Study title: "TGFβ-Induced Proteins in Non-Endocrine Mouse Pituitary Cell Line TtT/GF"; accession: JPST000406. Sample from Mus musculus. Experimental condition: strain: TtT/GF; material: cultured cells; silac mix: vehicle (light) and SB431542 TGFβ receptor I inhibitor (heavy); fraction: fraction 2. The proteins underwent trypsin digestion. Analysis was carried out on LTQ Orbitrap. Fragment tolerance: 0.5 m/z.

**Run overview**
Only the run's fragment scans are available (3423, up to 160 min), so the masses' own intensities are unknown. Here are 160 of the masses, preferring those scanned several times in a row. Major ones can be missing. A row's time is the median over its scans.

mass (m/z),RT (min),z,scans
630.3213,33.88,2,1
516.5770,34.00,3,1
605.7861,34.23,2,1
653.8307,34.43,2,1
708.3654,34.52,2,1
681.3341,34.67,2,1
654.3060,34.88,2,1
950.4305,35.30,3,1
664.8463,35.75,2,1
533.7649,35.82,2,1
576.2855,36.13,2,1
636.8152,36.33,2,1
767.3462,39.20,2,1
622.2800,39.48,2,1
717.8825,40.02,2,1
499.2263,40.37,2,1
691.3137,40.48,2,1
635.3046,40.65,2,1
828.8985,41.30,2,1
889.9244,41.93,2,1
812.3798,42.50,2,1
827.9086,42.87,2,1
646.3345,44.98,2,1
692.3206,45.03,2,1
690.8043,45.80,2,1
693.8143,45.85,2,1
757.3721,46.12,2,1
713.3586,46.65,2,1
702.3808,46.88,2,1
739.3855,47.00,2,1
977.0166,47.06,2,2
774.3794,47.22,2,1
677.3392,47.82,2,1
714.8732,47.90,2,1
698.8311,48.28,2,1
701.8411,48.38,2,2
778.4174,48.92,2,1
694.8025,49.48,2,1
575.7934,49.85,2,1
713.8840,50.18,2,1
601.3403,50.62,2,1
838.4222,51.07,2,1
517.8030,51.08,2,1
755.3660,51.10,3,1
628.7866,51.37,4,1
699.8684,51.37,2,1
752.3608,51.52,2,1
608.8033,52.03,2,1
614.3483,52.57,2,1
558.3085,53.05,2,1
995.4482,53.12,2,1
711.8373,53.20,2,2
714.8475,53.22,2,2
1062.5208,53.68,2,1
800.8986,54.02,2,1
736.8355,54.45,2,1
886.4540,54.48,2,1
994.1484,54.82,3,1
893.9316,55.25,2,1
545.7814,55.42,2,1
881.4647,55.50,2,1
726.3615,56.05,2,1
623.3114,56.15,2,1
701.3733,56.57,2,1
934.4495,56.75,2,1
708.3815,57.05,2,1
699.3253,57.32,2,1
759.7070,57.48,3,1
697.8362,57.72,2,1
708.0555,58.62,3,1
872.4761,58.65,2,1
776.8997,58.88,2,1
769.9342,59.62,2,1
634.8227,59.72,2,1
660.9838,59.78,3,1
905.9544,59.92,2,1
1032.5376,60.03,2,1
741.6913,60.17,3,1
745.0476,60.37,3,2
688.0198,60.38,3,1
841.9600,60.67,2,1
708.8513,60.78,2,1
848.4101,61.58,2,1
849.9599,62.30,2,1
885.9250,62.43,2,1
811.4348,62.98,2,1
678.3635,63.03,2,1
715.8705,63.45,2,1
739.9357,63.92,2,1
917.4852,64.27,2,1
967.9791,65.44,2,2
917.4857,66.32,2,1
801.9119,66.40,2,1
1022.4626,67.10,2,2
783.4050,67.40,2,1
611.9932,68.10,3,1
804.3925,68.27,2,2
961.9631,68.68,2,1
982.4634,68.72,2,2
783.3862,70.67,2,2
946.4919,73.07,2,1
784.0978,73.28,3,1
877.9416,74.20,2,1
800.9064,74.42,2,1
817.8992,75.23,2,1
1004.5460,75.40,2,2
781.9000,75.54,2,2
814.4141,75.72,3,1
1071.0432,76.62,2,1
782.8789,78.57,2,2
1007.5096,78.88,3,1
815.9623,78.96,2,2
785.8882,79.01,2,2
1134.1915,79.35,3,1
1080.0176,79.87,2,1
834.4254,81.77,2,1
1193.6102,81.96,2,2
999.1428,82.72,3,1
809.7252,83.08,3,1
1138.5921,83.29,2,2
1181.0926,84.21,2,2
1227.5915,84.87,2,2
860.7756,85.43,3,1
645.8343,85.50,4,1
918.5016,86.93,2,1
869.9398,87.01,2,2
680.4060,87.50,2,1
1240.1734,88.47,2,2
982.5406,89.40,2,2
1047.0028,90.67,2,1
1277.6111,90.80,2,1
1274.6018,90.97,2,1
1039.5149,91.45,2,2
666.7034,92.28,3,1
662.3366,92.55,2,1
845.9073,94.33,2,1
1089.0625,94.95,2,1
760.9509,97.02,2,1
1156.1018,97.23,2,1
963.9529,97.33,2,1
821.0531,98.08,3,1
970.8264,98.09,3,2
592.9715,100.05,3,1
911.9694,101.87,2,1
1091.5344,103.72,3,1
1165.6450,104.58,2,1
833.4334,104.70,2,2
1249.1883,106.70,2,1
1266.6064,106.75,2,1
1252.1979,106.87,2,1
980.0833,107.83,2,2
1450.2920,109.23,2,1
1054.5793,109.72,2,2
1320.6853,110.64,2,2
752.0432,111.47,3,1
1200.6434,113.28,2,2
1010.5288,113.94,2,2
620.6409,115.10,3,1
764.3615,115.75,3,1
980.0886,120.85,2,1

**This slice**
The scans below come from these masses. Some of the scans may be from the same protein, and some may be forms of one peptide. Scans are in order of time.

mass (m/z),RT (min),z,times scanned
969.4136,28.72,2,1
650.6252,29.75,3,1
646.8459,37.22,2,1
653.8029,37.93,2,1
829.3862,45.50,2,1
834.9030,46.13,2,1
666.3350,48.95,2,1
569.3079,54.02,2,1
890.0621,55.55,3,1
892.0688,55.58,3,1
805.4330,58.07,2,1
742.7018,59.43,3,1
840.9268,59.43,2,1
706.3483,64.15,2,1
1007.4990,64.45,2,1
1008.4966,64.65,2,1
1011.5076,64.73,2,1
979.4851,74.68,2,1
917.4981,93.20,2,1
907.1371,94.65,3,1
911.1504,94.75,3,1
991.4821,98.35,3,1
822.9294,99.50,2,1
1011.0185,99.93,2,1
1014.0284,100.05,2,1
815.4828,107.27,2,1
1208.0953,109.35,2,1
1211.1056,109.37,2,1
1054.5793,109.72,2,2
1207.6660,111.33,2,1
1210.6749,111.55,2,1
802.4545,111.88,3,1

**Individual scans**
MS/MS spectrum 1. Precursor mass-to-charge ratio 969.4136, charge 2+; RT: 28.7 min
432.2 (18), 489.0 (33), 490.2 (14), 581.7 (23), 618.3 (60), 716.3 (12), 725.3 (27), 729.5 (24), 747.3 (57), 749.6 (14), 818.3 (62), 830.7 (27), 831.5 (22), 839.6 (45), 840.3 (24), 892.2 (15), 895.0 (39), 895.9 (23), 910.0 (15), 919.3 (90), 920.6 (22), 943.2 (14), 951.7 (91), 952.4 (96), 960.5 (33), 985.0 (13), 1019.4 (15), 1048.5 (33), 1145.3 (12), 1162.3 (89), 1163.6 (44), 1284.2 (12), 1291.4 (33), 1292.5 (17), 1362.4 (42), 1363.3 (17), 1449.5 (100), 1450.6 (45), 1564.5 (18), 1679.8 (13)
Leading candidate: MQNDSAENETAEGEEKR - confident
Annotated peaks: 432.2: y3, 489.0: b4, 581.7: y10²⁺, 618.3: y5, 716.3: y13-H2O²⁺, 725.3: y13²⁺, 747.3: y6, 818.3: y7, 839.6: y15²⁺, 919.3: y8, 960.5: parent-H2O²⁺, 1019.4: b9, 1048.5: y9, 1162.3: y10, 1291.4: y11, 1292.5: y11+i, 1362.4: y12, 1363.3: y12+i, 1449.5: y13, 1450.6: y13+i, 1564.5: y14

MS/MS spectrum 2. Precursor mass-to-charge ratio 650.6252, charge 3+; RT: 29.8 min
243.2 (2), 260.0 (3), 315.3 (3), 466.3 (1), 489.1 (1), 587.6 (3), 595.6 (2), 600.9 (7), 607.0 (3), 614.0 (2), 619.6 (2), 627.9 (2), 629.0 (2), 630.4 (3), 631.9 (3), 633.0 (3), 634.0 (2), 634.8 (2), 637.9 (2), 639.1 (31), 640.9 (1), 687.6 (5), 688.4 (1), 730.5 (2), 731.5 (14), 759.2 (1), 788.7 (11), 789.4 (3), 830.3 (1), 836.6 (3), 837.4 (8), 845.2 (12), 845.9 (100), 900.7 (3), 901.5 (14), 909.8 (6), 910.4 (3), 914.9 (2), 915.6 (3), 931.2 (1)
Against scan 1, this peptide measures about 12.04 Da heavier. Moved by the same mass, divided by the ion's charge: scan 1's y5 to 630.4, y13²⁺ to 731.5, y15²⁺ to 845.9.
Leading candidate: MQNDSAENETAEGEEK[Label:13C(6)]R[Label:13C(6)] - confident
Annotated peaks: 260.0: b2, 315.3: y2, 630.4: y5, 731.5: y13²⁺, 788.7: y14²⁺, 845.9: y15²⁺, 909.8: y16²⁺

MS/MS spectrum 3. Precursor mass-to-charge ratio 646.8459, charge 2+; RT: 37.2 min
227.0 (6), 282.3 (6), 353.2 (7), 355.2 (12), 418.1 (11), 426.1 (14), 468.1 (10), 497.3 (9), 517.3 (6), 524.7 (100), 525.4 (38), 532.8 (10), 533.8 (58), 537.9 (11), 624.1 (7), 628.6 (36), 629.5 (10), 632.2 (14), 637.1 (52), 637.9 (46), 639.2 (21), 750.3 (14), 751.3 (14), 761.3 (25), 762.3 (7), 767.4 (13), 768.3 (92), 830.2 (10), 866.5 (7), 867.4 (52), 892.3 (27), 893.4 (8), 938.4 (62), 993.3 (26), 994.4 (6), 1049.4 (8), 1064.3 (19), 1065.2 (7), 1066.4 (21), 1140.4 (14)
Leading candidate: LLQAVENGDAEK[Label:13C(6)] - confident
Annotated peaks: 227.0: b2, 282.3: y2, 353.2: y3, 355.2: b3, 426.1: b4, 468.1: y4, 497.3: a5, 525.4: b5 or y5, 533.8: y10²⁺, 639.2: y6, 750.3: b7-H2O or y7-H2O, 768.3: y7, 867.4: y8, 938.4: y9, 993.3: b10-H2O, 1049.4: y10-NH3, 1066.4: y10, 1140.4: b11

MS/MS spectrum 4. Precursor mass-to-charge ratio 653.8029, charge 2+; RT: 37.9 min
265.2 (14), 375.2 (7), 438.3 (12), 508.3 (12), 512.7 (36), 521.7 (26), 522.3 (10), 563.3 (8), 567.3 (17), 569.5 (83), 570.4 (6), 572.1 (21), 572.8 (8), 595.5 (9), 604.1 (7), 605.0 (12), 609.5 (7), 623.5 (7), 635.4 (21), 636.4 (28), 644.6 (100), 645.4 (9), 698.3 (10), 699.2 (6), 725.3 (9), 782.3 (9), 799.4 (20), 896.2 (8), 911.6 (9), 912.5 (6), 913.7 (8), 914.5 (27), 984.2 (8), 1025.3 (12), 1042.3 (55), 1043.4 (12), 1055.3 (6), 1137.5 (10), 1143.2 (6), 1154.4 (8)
Leading candidate: YTQDTMEDAVK[Label:13C(6)] - confident
Annotated peaks: 265.2: b2, 375.2: b3-H2O, 438.3: y4, 508.3: b4, 512.7: y9-H2O²⁺, 521.7: y9²⁺, 563.3: y10-H2O²⁺, 567.3: y5, 644.6: parent-H2O²⁺, 698.3: y6, 699.2: y6+i, 782.3: y7-NH3, 799.4: y7, 914.5: y8, 1042.3: y9, 1043.4: y9+i, 1055.3: b9, 1137.5: b10-NH3, 1154.4: b10

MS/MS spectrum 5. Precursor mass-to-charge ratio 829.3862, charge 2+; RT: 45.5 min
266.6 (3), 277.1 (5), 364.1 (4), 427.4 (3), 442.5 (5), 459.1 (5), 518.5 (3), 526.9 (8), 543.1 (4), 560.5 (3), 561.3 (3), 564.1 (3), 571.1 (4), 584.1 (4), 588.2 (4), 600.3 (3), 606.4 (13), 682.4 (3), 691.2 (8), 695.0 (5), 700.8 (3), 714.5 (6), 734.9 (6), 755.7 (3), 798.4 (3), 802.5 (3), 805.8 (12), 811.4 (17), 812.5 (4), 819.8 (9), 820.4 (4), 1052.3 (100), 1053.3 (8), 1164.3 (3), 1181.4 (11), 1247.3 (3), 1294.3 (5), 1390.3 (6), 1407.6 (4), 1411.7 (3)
Leading candidate: FESLEPEMNNQASR[Label:13C(6)] - confident
Annotated peaks: 277.1: b2, 364.1: b3, 459.1: b4-H2O, 564.1: y5-NH3, 588.2: b5-H2O, 606.4: b5, 691.2: y12²⁺, 695.0: y6, 755.7: y13²⁺, 820.4: parent-H2O²⁺, 1052.3: y9, 1053.3: y9+i, 1164.3: y10-NH3, 1181.4: y10, 1390.3: b12

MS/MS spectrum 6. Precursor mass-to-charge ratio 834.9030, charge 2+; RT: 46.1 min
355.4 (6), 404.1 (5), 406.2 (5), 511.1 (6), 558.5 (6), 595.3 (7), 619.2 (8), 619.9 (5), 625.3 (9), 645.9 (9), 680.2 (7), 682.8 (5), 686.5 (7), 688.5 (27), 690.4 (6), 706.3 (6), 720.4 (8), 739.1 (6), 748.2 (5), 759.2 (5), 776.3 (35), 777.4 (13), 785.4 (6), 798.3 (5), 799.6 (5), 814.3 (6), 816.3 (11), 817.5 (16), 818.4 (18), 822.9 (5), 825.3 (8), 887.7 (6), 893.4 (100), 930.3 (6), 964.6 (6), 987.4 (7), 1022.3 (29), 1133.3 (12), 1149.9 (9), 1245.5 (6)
Leading candidate: YELLQEPGGGGGSGEGR[Label:13C(6)] - confident
Annotated peaks: 511.1: y5, 619.2: a5, 625.3: y7, 739.1: y9, 748.2: a6, 759.2: b6-NH3, 776.3: b6, 777.4: b6+i, 893.4: y11, 930.3: b8, 987.4: b9, 1022.3: y12, 1133.3: y13-NH3

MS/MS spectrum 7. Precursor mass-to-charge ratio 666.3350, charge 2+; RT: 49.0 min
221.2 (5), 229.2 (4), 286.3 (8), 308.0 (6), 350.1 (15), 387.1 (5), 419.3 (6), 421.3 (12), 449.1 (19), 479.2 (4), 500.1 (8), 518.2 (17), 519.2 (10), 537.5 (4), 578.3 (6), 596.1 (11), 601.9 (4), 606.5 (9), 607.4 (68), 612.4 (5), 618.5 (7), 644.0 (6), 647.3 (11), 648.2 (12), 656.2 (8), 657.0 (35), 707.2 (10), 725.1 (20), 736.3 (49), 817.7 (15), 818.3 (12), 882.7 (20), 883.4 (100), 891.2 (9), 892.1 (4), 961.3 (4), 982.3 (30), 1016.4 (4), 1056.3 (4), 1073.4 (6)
Leading candidate: YGEVFEPTVER[Label:13C(6)] - confident
Annotated peaks: 221.2: b2, 350.1: b3, 421.3: a4, 449.1: b4, 578.3: b5-H2O, 596.1: b5, 607.4: y5, 657.0: parent-H2O²⁺, 707.2: b6-H2O, 725.1: b6, 736.3: y6, 883.4: y7, 982.3: y8

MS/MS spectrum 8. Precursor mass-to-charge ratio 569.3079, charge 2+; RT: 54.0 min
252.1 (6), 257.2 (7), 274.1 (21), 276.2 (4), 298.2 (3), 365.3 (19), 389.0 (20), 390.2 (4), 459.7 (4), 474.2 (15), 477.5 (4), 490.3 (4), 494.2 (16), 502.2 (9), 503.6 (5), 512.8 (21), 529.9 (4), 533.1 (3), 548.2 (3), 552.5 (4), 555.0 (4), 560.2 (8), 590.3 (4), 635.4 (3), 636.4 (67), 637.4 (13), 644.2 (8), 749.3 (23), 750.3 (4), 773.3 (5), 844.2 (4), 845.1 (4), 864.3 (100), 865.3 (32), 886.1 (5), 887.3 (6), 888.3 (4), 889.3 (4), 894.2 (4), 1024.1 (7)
Leading candidate: IC[Carbamidomethyl]DIAAELAR[Label:13C(6)] - confident
Annotated peaks: 252.1: y2, 274.1: b2, 365.3: y3, 389.0: b3, 474.2: a4, 494.2: y4, 502.2: b4, 512.8: y9²⁺, 548.2: y5-NH3, 560.2: parent-H2O²⁺, 636.4: y6, 637.4: y6+i, 644.2: b6, 749.3: y7, 750.3: y7+i, 773.3: b7, 864.3: y8, 865.3: y8+i

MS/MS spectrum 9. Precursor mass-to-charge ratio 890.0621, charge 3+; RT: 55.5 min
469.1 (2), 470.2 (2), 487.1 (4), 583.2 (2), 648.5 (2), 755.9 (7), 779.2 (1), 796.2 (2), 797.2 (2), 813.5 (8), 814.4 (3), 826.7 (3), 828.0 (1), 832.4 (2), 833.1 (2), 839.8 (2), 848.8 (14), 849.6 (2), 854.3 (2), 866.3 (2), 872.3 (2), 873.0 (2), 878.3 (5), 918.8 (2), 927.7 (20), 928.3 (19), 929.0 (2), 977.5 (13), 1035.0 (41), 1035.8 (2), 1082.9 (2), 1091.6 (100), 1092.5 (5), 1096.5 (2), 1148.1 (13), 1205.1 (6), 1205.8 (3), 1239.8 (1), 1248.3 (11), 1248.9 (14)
Leading candidate: TASNIIDVSAADSQGMEQHEYMDR - fairly confident
Annotated peaks: 469.1: b5-H2O, 755.9: y12²⁺, 813.5: y13²⁺, 848.8: y14²⁺, 927.7: y16²⁺, 977.5: y17²⁺, 1035.0: y18²⁺, 1091.6: y19²⁺, 1148.1: y20²⁺, 1205.1: y21²⁺, 1248.9: y22²⁺

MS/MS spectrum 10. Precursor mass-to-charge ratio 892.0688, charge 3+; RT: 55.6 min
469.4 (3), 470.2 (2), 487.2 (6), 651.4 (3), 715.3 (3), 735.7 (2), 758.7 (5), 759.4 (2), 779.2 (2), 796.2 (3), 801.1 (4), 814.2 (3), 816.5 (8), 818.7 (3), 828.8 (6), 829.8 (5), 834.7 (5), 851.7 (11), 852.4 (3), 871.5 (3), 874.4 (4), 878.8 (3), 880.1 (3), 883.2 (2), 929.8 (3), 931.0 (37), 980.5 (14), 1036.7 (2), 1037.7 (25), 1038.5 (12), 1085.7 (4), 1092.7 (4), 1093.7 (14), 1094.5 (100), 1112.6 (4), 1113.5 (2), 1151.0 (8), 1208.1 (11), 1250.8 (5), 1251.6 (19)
Against scan 9, this peptide measures about 6.02 Da heavier. Moved by the same mass, divided by the ion's charge: that scan's y12²⁺ to 758.7, y13²⁺ to 816.5, y14²⁺ to 851.7, y16²⁺ to 931.0, y17²⁺ to 980.5.
Leading candidate: TASNIIDVSAADSQGMEQHEYMDR[Label:13C(6)] - confident
Annotated peaks: 470.2: b5-NH3, 487.2: b5, 651.4: y10²⁺, 758.7: y12²⁺, 814.2: b8, 816.5: y13²⁺, 851.7: y14²⁺, 931.0: y16²⁺, 980.5: y17²⁺, 1037.7: y18²⁺, 1094.5: y19²⁺, 1151.0: y20²⁺, 1208.1: y21²⁺, 1251.6: y22²⁺

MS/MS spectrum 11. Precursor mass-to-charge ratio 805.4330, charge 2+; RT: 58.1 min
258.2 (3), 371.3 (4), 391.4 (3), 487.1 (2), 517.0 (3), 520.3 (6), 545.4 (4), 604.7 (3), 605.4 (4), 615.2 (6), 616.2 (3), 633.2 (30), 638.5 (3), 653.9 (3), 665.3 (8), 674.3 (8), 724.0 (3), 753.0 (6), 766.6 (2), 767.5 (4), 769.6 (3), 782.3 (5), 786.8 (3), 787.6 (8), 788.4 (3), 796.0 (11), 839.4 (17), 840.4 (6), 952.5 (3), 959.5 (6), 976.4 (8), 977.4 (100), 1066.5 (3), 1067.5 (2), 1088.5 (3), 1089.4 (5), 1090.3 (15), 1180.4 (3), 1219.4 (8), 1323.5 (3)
Leading candidate: YVQELPLETDGALR[Label:13C(6)] - confident
Annotated peaks: 605.4: a5, 615.2: b5-H2O, 633.2: b5, 638.5: y6, 665.3: y12-H2O²⁺, 674.3: y12²⁺, 724.0: y13²⁺, 767.5: y7, 796.0: parent-H2O²⁺, 959.5: y9-H2O, 977.4: y9, 1090.3: y10

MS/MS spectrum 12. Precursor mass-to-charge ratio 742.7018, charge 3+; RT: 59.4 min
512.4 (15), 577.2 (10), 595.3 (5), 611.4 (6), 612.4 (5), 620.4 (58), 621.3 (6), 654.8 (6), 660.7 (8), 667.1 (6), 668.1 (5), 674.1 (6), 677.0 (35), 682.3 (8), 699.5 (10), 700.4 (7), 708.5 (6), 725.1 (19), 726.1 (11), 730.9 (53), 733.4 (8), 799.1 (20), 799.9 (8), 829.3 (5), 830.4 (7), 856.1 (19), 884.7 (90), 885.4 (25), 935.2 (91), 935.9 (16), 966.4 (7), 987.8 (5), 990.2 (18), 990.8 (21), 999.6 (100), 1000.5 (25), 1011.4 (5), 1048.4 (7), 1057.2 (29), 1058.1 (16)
Leading candidate: LDETGNLMISEGHFASETIR[Label:13C(6)] - confident
Annotated peaks: 512.4: y9²⁺, 577.2: y10²⁺, 620.4: y11²⁺, 677.0: y12²⁺, 682.3: y6, 699.5: b13²⁺, 733.4: y13-H2O²⁺, 799.1: y14²⁺, 829.3: y7, 856.1: y15²⁺, 884.7: y16²⁺, 935.2: y17²⁺, 966.4: y8, 999.6: y18²⁺, 1057.2: y19²⁺

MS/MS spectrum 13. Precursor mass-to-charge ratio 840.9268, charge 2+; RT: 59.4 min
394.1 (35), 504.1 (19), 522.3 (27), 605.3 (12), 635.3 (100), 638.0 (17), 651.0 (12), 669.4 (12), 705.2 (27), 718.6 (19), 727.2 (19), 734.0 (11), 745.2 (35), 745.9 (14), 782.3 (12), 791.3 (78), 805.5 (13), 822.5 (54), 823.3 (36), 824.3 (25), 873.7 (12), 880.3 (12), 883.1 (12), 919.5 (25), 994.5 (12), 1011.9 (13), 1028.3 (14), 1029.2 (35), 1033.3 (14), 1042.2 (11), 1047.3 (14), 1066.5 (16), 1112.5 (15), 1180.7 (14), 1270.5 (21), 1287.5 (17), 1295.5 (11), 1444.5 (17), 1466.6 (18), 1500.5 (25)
Leading candidate: GDVNDNFQGVLQNVR[Label:13C(6)] - confident
Annotated peaks: 394.1: y3, 504.1: y4-H2O, 522.3: y4, 635.3: y5, 705.2: y12²⁺, 745.2: b7-NH3, 745.9: y13-H2O²⁺, 791.3: y7, 919.5: y8, 1028.3: b10-H2O, 1066.5: y9, 1180.7: y10, 1270.5: b12-NH3, 1287.5: b12, 1295.5: y11, 1500.5: b14

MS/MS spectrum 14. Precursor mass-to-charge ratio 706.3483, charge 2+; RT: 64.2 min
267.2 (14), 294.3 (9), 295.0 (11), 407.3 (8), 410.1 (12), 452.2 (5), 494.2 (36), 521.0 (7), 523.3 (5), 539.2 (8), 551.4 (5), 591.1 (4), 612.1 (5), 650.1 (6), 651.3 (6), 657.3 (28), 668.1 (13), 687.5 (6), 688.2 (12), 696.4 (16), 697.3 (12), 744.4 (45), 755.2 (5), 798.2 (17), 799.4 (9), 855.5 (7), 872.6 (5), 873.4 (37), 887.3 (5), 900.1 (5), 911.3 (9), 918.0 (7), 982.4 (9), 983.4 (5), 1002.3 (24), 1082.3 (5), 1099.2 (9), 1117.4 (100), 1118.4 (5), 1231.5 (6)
Leading candidate: FFDEESYSLLR[Label:13C(6)] - confident
Annotated peaks: 267.2: a2, 294.3: y2, 295.0: b2, 407.3: y3, 410.1: b3, 494.2: y4, 521.0: b4-H2O, 539.2: b4, 650.1: b5-H2O, 657.3: y5, 668.1: b5, 744.4: y6, 755.2: b6, 855.5: y7-H2O, 873.4: y7, 900.1: b7-H2O, 1002.3: y8, 1117.4: y9, 1231.5: b10

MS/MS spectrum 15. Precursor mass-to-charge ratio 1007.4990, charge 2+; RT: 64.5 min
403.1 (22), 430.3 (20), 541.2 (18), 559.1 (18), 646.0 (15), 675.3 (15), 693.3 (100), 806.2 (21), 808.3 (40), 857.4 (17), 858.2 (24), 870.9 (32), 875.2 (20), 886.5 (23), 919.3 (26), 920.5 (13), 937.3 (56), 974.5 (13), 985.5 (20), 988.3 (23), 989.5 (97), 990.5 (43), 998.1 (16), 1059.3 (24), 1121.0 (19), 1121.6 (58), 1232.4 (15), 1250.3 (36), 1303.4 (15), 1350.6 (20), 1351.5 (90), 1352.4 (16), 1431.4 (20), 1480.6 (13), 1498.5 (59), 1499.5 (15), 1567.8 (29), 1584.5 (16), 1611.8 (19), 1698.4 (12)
Leading candidate: C[Carbamidomethyl]LELFTELAEDK[Label:13C(6)]ENYK[Label:13C(6)] - confident
Annotated peaks: 403.1: b3, 430.3: y3, 541.2: y4-H2O, 559.1: y4, 675.3: y5-H2O, 693.3: y5, 806.2: y13²⁺, 808.3: y6, 870.9: y14²⁺, 875.2: b7-H2O, 919.3: y7-H2O, 937.3: y7, 988.3: b8-H2O, 1059.3: b9-H2O, 1121.6: y9, 1232.4: y10-H2O, 1250.3: y10, 1303.4: b11-H2O, 1351.5: y11, 1352.4: y11+i, 1480.6: y12-H2O, 1498.5: y12, 1499.5: y12+i, 1567.8: b13-NH3, 1584.5: b13, 1611.8: y13

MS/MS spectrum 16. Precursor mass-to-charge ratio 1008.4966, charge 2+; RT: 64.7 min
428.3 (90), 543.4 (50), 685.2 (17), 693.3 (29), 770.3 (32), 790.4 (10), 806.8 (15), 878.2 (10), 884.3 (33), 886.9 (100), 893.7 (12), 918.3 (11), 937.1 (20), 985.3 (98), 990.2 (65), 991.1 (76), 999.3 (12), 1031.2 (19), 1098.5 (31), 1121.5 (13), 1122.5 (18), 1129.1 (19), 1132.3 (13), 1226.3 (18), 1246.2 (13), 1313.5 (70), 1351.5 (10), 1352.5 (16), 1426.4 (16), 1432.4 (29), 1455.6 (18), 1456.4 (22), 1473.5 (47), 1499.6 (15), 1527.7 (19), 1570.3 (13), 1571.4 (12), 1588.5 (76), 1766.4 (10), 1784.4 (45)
Leading candidate: AC[Carbamidomethyl]ADATLSQITNNIDPVGR - confident
Annotated peaks: 428.3: y4, 543.4: y5, 685.2: b7-H2O, 770.3: y7, 884.3: y8, 918.3: b9, 985.3: y9, 999.3: parent-H2O²⁺, 1031.2: b10, 1098.5: y10, 1132.3: b11, 1226.3: y11, 1246.2: b12, 1313.5: y12, 1426.4: y13, 1455.6: b14-H2O, 1456.4: b14-NH3, 1473.5: b14, 1527.7: y14, 1588.5: b15

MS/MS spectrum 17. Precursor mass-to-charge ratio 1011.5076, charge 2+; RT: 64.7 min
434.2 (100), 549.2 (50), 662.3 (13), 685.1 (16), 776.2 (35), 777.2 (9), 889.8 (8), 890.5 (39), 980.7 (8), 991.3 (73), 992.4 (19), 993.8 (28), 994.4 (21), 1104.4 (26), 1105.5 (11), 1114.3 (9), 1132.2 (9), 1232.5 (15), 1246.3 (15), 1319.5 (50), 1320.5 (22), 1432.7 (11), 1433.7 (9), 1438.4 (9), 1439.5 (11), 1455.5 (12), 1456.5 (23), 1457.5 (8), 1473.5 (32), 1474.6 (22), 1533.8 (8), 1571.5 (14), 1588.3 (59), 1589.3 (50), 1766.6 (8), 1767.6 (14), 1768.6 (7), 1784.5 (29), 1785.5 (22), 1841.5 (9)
Against scan 16, this peptide measures about 6.02 Da heavier. Recurring here: that scan's b11, b12, b14 and b15. Moved by the same mass: that scan's y4 to 434.2, y5 to 549.2, y7 to 776.2, y8 to 890.5, y9 to 991.3.
Leading candidate: AC[Carbamidomethyl]ADATLSQITNNIDPVGR[Label:13C(6)] - confident
Annotated peaks: 434.2: y4, 549.2: y5, 662.3: y6, 685.1: b7-H2O, 776.2: y7, 777.2: y7+i, 890.5: y8, 991.3: y9, 992.4: y9+i, 1104.4: y10, 1105.5: y10+i, 1114.3: b11-H2O, 1132.2: b11, 1232.5: y11, 1246.3: b12, 1319.5: y12, 1320.5: y12+i, 1432.7: y13, 1433.7: y13+i, 1455.5: b14-H2O, 1456.5: b14-NH3, 1457.5: b14-NH3+i, 1473.5: b14, 1474.6: b14+i, 1533.8: y14, 1571.5: b15-NH3, 1588.3: b15, 1589.3: b15+i, 1766.6: b17-H2O, 1767.6: b17-NH3, 1768.6: b17-NH3+i, 1841.5: b18

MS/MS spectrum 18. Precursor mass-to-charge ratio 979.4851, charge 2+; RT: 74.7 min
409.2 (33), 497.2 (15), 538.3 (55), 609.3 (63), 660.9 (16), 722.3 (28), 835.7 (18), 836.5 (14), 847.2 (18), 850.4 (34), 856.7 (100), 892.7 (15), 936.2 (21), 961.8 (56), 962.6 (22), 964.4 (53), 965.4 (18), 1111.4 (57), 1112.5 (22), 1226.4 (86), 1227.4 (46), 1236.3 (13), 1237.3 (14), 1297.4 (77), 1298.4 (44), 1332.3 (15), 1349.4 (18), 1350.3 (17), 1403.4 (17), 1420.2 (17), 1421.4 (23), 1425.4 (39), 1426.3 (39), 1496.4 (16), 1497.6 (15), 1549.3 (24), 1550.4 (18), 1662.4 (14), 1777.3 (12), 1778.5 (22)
Leading candidate: SSLSSAQADFNQLAELDR[Label:13C(6)] - confident
Annotated peaks: 409.2: y3, 538.3: y4, 609.3: y5, 660.9: b7, 722.3: y6, 835.7: y15²⁺, 847.2: b9, 850.4: y7, 892.7: y16²⁺, 936.2: y17²⁺, 964.4: y8, 965.4: y8+i, 1111.4: y9, 1112.5: y9+i, 1226.4: y10, 1227.4: y10+i, 1236.3: b12, 1297.4: y11, 1298.4: y11+i, 1332.3: b13-NH3, 1349.4: b13, 1350.3: b13+i, 1403.4: b14-NH3, 1425.4: y12, 1426.3: y12+i, 1496.4: y13, 1497.6: y13+i, 1662.4: b16

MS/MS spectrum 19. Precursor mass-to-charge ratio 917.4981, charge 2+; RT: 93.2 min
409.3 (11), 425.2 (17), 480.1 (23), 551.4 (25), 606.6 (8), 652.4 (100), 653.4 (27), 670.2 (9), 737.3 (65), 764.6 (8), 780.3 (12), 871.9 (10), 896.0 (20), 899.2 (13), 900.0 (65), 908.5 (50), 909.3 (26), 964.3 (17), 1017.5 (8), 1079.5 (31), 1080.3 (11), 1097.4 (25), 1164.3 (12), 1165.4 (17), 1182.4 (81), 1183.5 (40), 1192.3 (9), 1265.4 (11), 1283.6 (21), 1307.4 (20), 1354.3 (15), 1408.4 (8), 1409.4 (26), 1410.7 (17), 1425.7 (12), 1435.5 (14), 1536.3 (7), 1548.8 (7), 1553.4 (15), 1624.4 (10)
Leading candidate: ALTLQDLDNIWAAQAGK[Label:13C(6)] - confident
Annotated peaks: 409.3: y4, 480.1: y5, 551.4: y6, 737.3: y7, 908.5: parent-H2O²⁺, 964.3: y9, 1079.5: y10, 1080.3: y10+i, 1097.4: b10, 1192.3: y11, 1265.4: b11-H2O, 1283.6: b11, 1307.4: y12, 1354.3: b12, 1408.4: b13-NH3, 1425.7: b13, 1435.5: y13, 1548.8: y14, 1624.4: b15

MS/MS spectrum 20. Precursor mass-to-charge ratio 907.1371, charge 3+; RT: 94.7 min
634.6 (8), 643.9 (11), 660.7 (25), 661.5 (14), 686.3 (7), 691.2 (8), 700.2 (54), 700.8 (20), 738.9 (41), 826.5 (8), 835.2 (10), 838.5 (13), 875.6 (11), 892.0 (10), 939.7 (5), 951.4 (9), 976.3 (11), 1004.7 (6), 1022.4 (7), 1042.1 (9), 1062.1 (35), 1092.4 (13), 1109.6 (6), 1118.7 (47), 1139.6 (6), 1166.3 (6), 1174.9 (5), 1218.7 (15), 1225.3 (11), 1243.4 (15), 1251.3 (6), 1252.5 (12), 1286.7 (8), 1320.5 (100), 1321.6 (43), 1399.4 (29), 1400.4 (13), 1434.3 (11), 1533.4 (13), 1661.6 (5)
Leading candidate: GIISILDEEC[Carbamidomethyl]LRPGEATDLTFLEK - confident
Annotated peaks: 660.7: y12²⁺, 691.2: b12-H2O²⁺, 700.2: b12²⁺, 738.9: y13²⁺, 875.6: y15²⁺, 939.7: y16²⁺, 976.3: b18-H2O²⁺, 1004.7: y17²⁺, 1042.1: b19²⁺, 1062.1: y18²⁺, 1092.4: b20²⁺, 1109.6: y19-H2O²⁺, 1118.7: y19²⁺, 1174.9: y20²⁺, 1218.7: y21²⁺, 1243.4: b11, 1320.5: y12, 1321.6: y12+i, 1399.4: b12, 1400.4: b12+i

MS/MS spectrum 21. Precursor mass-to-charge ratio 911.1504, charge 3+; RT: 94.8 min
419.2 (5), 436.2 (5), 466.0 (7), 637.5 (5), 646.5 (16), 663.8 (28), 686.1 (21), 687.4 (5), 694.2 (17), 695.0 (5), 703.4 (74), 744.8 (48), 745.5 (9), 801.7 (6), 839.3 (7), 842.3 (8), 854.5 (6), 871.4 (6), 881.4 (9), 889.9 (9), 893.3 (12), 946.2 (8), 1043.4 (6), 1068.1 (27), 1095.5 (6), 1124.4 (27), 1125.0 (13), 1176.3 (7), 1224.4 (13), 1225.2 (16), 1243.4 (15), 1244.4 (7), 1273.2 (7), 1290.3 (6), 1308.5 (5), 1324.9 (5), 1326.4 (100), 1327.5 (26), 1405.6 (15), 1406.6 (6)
Compared with scan 20, the neutral mass is about 12.04 Da heavier. The peaks in common include that scan's b11. Shifted by that mass, divided by the ion's charge: scan 20's y13²⁺ to 744.8, y15²⁺ to 881.4, y16²⁺ to 946.2, y18²⁺ to 1068.1, y19²⁺ to 1124.4.
Leading candidate: GIISILDEEC[Carbamidomethyl]LR[Label:13C(6)]PGEATDLTFLEK[Label:13C(6)] - confident
Annotated peaks: 436.2: y7²⁺, 663.8: y12²⁺, 694.2: b7-H2O or b12-H2O²⁺, 703.4: b12²⁺, 744.8: y13²⁺, 801.7: y14²⁺, 871.4: y7, 881.4: y15²⁺, 946.2: y16²⁺, 1043.4: y9, 1068.1: y18²⁺, 1095.5: b20²⁺, 1124.4: y19²⁺, 1224.4: y21²⁺, 1243.4: b11, 1244.4: b11+i, 1290.3: b23²⁺, 1308.5: y12-H2O, 1326.4: y12, 1327.5: y12+i, 1405.6: b12, 1406.6: b12+i

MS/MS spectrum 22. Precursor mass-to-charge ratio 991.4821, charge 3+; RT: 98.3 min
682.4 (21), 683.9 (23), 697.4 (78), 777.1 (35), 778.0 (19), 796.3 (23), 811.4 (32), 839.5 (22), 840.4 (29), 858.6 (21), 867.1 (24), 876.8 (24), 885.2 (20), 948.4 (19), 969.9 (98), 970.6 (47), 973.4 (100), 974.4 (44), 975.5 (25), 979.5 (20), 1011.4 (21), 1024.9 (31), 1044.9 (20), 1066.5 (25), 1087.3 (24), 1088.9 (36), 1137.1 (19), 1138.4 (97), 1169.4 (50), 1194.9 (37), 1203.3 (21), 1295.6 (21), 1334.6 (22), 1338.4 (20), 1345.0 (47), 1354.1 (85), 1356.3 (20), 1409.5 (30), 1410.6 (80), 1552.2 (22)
Leading candidate: HFADLLPGFLQAVNDSC[Carbamidomethyl]YQNDDSVLK[Label:13C(6)] - confident
Annotated peaks: 682.4: y6, 697.4: b6, 796.3: y7, 867.1: y15²⁺, 1024.9: b18²⁺, 1087.3: y9, 1088.9: b19²⁺, 1137.1: b20-H2O²⁺, 1138.4: y20²⁺, 1194.9: y21²⁺, 1203.3: b21²⁺, 1295.6: b23-H2O²⁺, 1334.6: y11, 1345.0: y24²⁺ or b24-H2O²⁺, 1354.1: b24²⁺, 1410.6: b25²⁺

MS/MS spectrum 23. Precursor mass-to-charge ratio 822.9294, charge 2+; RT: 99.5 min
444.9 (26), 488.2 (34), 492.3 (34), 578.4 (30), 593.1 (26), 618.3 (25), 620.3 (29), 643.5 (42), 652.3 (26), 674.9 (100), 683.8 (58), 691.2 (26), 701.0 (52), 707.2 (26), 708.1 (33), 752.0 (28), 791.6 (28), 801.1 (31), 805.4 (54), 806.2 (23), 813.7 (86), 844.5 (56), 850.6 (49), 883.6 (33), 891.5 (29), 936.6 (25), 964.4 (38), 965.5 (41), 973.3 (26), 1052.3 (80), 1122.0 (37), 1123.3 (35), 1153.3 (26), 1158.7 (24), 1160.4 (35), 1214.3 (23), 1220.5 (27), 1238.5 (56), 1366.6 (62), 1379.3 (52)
Leading candidate: FMQDASDVMQLLLK[Label:13C(6)] - confident
Annotated peaks: 492.3: y4, 593.1: b5, 620.3: y5, 652.3: a6, 683.8: y12²⁺, 813.7: parent-H2O²⁺, 850.6: y7, 965.5: y8, 1052.3: y9, 1153.3: b10, 1220.5: y11-H2O, 1238.5: y11, 1366.6: y12

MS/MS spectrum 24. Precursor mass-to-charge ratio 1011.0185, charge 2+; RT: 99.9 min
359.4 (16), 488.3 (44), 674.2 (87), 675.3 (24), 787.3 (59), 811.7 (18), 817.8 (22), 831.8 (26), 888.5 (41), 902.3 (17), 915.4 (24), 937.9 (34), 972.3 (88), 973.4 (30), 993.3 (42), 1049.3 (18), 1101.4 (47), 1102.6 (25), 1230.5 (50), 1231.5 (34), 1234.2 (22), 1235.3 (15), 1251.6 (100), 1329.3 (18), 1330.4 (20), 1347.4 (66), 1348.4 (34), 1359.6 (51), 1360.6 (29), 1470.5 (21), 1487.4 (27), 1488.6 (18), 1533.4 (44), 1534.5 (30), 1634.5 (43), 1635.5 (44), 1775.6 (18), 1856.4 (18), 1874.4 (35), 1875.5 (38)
Leading candidate: VSSIFQEEEGQIWELVK - confident
Annotated peaks: 488.3: y4, 674.2: y5, 675.3: y5+i, 787.3: y6, 817.8: y13²⁺, 902.3: b8-H2O, 915.4: y7, 972.3: y8, 973.4: y8+i, 1049.3: b9, 1101.4: y9, 1230.5: y10, 1231.5: y10+i, 1234.2: b11, 1235.3: b11+i, 1329.3: b12-H2O, 1330.4: b12-NH3, 1347.4: b12, 1348.4: b12+i, 1359.6: y11, 1360.6: y11+i, 1470.5: y12-NH3, 1487.4: y12, 1488.6: y12+i, 1533.4: b13, 1534.5: b13+i, 1634.5: y13, 1635.5: y13+i, 1775.6: b15

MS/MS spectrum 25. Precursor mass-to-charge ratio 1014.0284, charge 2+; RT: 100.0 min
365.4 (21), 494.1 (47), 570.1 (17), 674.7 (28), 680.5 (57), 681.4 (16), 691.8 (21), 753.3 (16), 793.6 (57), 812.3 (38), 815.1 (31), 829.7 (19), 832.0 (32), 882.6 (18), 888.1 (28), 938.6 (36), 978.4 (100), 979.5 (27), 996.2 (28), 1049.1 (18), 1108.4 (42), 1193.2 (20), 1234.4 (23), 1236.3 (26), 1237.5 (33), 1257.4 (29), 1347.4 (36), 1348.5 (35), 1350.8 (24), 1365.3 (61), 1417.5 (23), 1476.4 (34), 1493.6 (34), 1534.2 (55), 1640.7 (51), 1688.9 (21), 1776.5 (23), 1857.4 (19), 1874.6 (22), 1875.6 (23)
Compared with scan 24, the neutral mass is about 6.02 Da heavier. The peaks in common include that scan's b9, b11 and b12. Moved by the same mass: scan 24's y4 to 494.1, y5 to 680.5, y6 to 793.6, y8 to 978.4, y10 to 1236.3.
Leading candidate: VSSIFQEEEGQIWELVK[Label:13C(6)] - confident
Annotated peaks: 365.4: y3, 494.1: y4, 680.5: y5, 681.4: y5+i, 793.6: y6, 978.4: y8, 979.5: y8+i, 1049.1: b9, 1234.4: b11, 1236.3: y10, 1347.4: b12, 1348.5: b12+i, 1365.3: y11, 1493.6: y12, 1640.7: y13, 1874.6: b16, 1875.6: b16+i

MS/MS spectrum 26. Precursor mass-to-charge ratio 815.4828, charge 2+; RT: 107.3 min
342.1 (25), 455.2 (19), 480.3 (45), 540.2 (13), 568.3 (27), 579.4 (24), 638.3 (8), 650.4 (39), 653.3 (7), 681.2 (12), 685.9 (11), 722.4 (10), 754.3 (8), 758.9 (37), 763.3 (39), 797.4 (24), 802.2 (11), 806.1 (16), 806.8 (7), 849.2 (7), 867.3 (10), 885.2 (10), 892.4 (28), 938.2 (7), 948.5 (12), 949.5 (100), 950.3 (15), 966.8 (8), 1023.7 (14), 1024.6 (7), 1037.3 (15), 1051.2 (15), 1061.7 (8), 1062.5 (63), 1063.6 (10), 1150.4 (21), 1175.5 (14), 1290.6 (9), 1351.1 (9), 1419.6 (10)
Leading candidate: IPEDILGEIAVSIVR[Label:13C(6)] - confident
Annotated peaks: 455.2: b4, 480.3: y4, 540.2: a5, 568.3: b5, 579.4: y5, 650.4: y6, 653.3: a6, 681.2: b6, 758.9: y14²⁺, 763.3: y7, 806.1: parent-H2O²⁺, 849.2: b8-H2O, 867.3: b8, 892.4: y8, 949.5: y9, 950.3: y9+i, 1051.2: b10, 1062.5: y10, 1063.6: y10+i, 1150.4: b11, 1175.5: y11, 1290.6: y12, 1419.6: y13

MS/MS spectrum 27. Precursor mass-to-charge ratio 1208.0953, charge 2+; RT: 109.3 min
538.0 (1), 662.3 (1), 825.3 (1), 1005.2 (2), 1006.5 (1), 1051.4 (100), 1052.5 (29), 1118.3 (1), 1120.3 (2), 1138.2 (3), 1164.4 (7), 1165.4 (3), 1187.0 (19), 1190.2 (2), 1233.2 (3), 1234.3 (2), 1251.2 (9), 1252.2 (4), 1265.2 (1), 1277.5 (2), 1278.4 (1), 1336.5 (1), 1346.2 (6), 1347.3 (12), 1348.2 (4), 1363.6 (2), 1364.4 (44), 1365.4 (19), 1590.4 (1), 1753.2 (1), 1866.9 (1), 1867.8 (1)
Leading candidate: VFIMDNC[Carbamidomethyl]EELIPEYLNFIR - fairly confident
Annotated peaks: 825.3: y6, 1051.4: y8, 1052.5: y8+i, 1120.3: b9-H2O, 1138.2: b9, 1164.4: y9, 1165.4: y9+i, 1233.2: b10-H2O, 1251.2: b10, 1252.2: b10+i, 1277.5: y10, 1278.4: y10+i, 1347.3: b11-NH3, 1348.2: b11-NH3+i, 1364.4: b11, 1365.4: b11+i

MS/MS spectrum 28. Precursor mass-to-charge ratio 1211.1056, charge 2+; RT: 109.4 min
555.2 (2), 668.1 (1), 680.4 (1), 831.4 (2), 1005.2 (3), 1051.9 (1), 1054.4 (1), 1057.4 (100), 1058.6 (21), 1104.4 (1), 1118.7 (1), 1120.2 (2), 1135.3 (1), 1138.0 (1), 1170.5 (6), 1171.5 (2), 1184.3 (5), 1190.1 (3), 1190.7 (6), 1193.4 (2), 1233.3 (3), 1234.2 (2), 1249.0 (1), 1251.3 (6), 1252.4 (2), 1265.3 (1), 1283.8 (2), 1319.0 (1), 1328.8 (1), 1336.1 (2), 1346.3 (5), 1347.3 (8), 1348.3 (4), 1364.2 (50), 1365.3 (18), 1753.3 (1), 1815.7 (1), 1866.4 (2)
Compared with scan 27, this peptide measures about 6.02 Da heavier. Shared peaks include scan 27's b10 and b11. Shifted by that mass: scan 27's y6 to 831.4, y8 to 1057.4, y9 to 1170.5.
Leading candidate: VFIMDNC[Carbamidomethyl]EELIPEYLNFIR[Label:13C(6)] - fairly confident
Annotated peaks: 555.2: y4, 831.4: y6, 1057.4: y8, 1058.6: y8+i, 1170.5: y9, 1171.5: y9+i, 1233.3: b10-H2O, 1251.3: b10, 1252.4: b10+i, 1346.3: b11-H2O, 1347.3: b11-NH3, 1348.3: b11-NH3+i, 1364.2: b11, 1365.3: b11+i

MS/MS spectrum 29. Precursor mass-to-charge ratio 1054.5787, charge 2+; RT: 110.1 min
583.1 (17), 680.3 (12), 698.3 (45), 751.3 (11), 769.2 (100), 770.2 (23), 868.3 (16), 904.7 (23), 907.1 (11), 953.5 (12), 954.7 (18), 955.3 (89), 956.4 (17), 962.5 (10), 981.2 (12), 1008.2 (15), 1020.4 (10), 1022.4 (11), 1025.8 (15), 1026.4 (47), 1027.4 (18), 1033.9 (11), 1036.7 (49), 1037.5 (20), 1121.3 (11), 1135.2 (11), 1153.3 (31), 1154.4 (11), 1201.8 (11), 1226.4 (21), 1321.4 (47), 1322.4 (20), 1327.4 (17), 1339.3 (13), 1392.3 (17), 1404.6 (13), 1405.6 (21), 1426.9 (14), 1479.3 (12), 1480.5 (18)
Leading candidate: LVLEQVVTSIASVADTAEEK[Label:13C(6)] - fairly confident
Annotated peaks: 583.1: y5 or b5, 680.3: y6-H2O, 698.3: y6, 751.3: y7-H2O, 769.2: y7, 770.2: y7+i, 868.3: y8, 955.3: y9, 956.4: y9+i, 1026.4: y10, 1027.4: y10+i, 1121.3: y11-H2O, 1153.3: b11, 1154.4: b11+i, 1226.4: y12, 1327.4: y13

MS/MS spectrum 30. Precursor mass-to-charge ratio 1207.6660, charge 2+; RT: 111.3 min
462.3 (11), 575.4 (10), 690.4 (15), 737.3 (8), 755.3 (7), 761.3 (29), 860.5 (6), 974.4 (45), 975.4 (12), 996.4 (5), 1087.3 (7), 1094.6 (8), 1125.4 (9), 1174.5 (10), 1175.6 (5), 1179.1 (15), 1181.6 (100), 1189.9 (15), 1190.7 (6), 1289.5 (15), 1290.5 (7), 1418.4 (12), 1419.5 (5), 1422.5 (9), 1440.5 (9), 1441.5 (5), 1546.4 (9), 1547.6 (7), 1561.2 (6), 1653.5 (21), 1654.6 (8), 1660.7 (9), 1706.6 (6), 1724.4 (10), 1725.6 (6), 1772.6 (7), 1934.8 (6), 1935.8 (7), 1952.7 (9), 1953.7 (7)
Leading candidate: IISLSQLLQEDSLNVADLSSLR - confident
Annotated peaks: 462.3: y4, 575.4: y5, 690.4: y6, 737.3: b7-H2O, 755.3: b7, 761.3: y7, 860.5: y8, 974.4: y9, 975.4: y9+i, 996.4: b9, 1087.3: y10, 1094.6: y20²⁺, 1125.4: b10, 1174.5: y11, 1175.6: y11+i, 1289.5: y12, 1290.5: y12+i, 1418.4: y13, 1419.5: y13+i, 1422.5: b13-H2O, 1440.5: b13, 1441.5: b13+i, 1546.4: y14, 1547.6: y14+i, 1653.5: b15, 1654.6: b15+i, 1706.6: b16-H2O, 1772.6: y16, 1934.8: b18-H2O, 1952.7: b18, 1953.7: b18+i

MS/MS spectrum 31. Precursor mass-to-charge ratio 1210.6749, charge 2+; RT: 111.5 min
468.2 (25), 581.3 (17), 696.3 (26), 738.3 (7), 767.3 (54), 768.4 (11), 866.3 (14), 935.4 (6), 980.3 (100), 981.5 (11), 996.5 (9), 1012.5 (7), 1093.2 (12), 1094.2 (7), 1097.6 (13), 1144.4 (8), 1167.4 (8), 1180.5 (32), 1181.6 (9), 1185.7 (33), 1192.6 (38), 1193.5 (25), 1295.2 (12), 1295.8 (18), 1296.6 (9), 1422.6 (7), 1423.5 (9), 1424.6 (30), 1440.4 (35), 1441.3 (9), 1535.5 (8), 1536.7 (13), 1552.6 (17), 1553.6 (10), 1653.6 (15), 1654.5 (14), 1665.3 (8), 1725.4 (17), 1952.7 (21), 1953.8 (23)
Relative to scan 30, this peptide measures about 6.02 Da heavier. The peaks in common include that scan's b9, b13, b15 and b18. Moved by the same mass: scan 30's y4 to 468.2, y5 to 581.3, y6 to 696.3, y7 to 767.3, y8 to 866.3.
Leading candidate: IISLSQLLQEDSLNVADLSSLR[Label:13C(6)] - confident
Annotated peaks: 468.2: y4, 581.3: y5, 696.3: y6, 738.3: b7-NH3, 767.3: y7, 768.4: y7+i, 866.3: y8, 980.3: y9, 981.5: y9+i, 996.5: b9, 1093.2: y10, 1094.2: y10+i, 1097.6: a10 or y20²⁺, 1180.5: y11, 1181.6: y11+i, 1295.8: y12, 1296.6: y12+i, 1422.6: b13-H2O, 1423.5: b13-NH3, 1424.6: y13, 1440.4: b13, 1441.3: b13+i, 1535.5: y14-NH3, 1536.7: b14-H2O, 1552.6: y14, 1553.6: y14+i, 1653.6: b15, 1654.5: b15+i, 1952.7: b18, 1953.8: b18+i

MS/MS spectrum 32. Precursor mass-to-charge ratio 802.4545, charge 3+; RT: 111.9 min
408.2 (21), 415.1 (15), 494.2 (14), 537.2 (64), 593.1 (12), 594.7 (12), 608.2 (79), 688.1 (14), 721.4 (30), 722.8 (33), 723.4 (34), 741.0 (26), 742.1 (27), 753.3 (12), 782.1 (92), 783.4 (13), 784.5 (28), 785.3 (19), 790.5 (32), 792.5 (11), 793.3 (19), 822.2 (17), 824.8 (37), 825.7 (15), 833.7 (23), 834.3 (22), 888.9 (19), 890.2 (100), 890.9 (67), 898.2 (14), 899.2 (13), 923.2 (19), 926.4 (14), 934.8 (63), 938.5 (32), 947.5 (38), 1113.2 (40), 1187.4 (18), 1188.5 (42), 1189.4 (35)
Leading candidate: EIIGVVSQEPVLFATTIAENIR[Label:13C(6)] - fairly confident
Annotated peaks: 408.2: y3, 494.2: b5-H2O, 537.2: y4, 608.2: y5, 721.4: y6, 742.1: b14²⁺, 783.4: b15-H2O²⁺, 790.5: y14²⁺, 792.5: b15²⁺, 822.2: y7, 888.9: y16-H2O²⁺, 898.2: y16²⁺, 934.8: b18²⁺, 947.5: y17²⁺, 1113.2: b21²⁺

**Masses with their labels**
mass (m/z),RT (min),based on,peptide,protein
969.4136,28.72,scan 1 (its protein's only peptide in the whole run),MQNDSAENETAEGEEKR,Cald1 (rests on one peptide)
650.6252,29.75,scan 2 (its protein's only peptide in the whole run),MQNDSAENETAEGEEK[Label:13C(6)]R[Label:13C(6)],Cald1 (rests on one peptide)
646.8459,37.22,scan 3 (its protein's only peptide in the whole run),LLQAVENGDAEK[Label:13C(6)],Rai14 (rests on one peptide)
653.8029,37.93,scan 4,YTQDTMEDAVK[Label:13C(6)],Vwa5a
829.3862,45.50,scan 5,FESLEPEMNNQASR[Label:13C(6)],Sptbn1
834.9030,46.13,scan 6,YELLQEPGGGGGSGEGR[Label:13C(6)],Pcdh7
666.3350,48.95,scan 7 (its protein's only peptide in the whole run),YGEVFEPTVER[Label:13C(6)],Axl (rests on one peptide)
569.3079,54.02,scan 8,IC[Carbamidomethyl]DIAAELAR[Label:13C(6)],Ipo5
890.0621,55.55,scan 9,TASNIIDVSAADSQGMEQHEYMDR,Lamtor1
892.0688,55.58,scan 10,TASNIIDVSAADSQGMEQHEYMDR[Label:13C(6)],Lamtor1
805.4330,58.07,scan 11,YVQELPLETDGALR[Label:13C(6)],Vwa5a
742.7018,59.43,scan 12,LDETGNLMISEGHFASETIR[Label:13C(6)],Sptan1
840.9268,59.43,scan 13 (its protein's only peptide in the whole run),GDVNDNFQGVLQNVR[Label:13C(6)],Thbs1 (rests on one peptide)
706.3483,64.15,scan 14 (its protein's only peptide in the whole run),FFDEESYSLLR[Label:13C(6)],Ssr4 (rests on one peptide)
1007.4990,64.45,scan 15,C[Carbamidomethyl]LELFTELAEDK[Label:13C(6)]ENYK[Label:13C(6)],Hsp90aa1
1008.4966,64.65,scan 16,AC[Carbamidomethyl]ADATLSQITNNIDPVGR,Gnb1
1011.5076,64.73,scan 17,AC[Carbamidomethyl]ADATLSQITNNIDPVGR[Label:13C(6)],Gnb1
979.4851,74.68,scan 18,SSLSSAQADFNQLAELDR[Label:13C(6)],Sptan1
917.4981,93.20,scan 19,ALTLQDLDNIWAAQAGK[Label:13C(6)],Usp9x
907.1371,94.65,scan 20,GIISILDEEC[Carbamidomethyl]LRPGEATDLTFLEK,Myo1c
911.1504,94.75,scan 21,GIISILDEEC[Carbamidomethyl]LR[Label:13C(6)]PGEATDLTFLEK[Label:13C(6)],Myo1c
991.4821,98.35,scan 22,HFADLLPGFLQAVNDSC[Carbamidomethyl]YQNDDSVLK[Label:13C(6)],Ipo5
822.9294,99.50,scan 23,FMQDASDVMQLLLK[Label:13C(6)],Ipo5
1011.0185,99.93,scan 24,VSSIFQEEEGQIWELVK,Nes
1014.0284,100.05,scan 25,VSSIFQEEEGQIWELVK[Label:13C(6)],Nes
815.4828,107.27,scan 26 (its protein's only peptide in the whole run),IPEDILGEIAVSIVR[Label:13C(6)],Map2k3 (rests on one peptide)
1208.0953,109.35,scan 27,VFIMDNC[Carbamidomethyl]EELIPEYLNFIR,Hsp90aa1
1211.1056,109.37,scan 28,VFIMDNC[Carbamidomethyl]EELIPEYLNFIR[Label:13C(6)],Hsp90aa1
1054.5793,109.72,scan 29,LVLEQVVTSIASVADTAEEK[Label:13C(6)],Ipo5
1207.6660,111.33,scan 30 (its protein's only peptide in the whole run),IISLSQLLQEDSLNVADLSSLR,Psme2 (rests on one peptide)
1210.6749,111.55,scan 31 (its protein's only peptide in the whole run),IISLSQLLQEDSLNVADLSSLR[Label:13C(6)],Psme2 (rests on one peptide)
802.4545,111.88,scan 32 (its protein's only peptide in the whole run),EIIGVVSQEPVLFATTIAENIR[Label:13C(6)],Abcb1a (or a close relative) (rests on one peptide)

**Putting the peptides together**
- Scans 4 and 11: 2 peptides of von Willebrand factor A domain-containing protein 5A (Vwa5a, Q99KC8). These scans cover residues 129-142 and 345-355 of its 793 residues.
- Scans 8, 22, 23 and 29: 4 peptides of Importin-5 (Ipo5, Q8BKC5). These scans cover residues 109-118, 213-238, 507-526 and 573-586 of its 1097 residues.
- Scans 12 and 18: 2 peptides of Spectrin alpha chain, non-erythrocytic 1 (Sptan1, P16546). These scans cover residues 102-121 and 2138-2155 of its 2472 residues.
- Scans 15, 27 and 28: 2 peptides of Heat shock protein HSP 90-alpha (Hsp90aa1, P07901). These scans cover residues 369-387 and 421-436 of its 733 residues.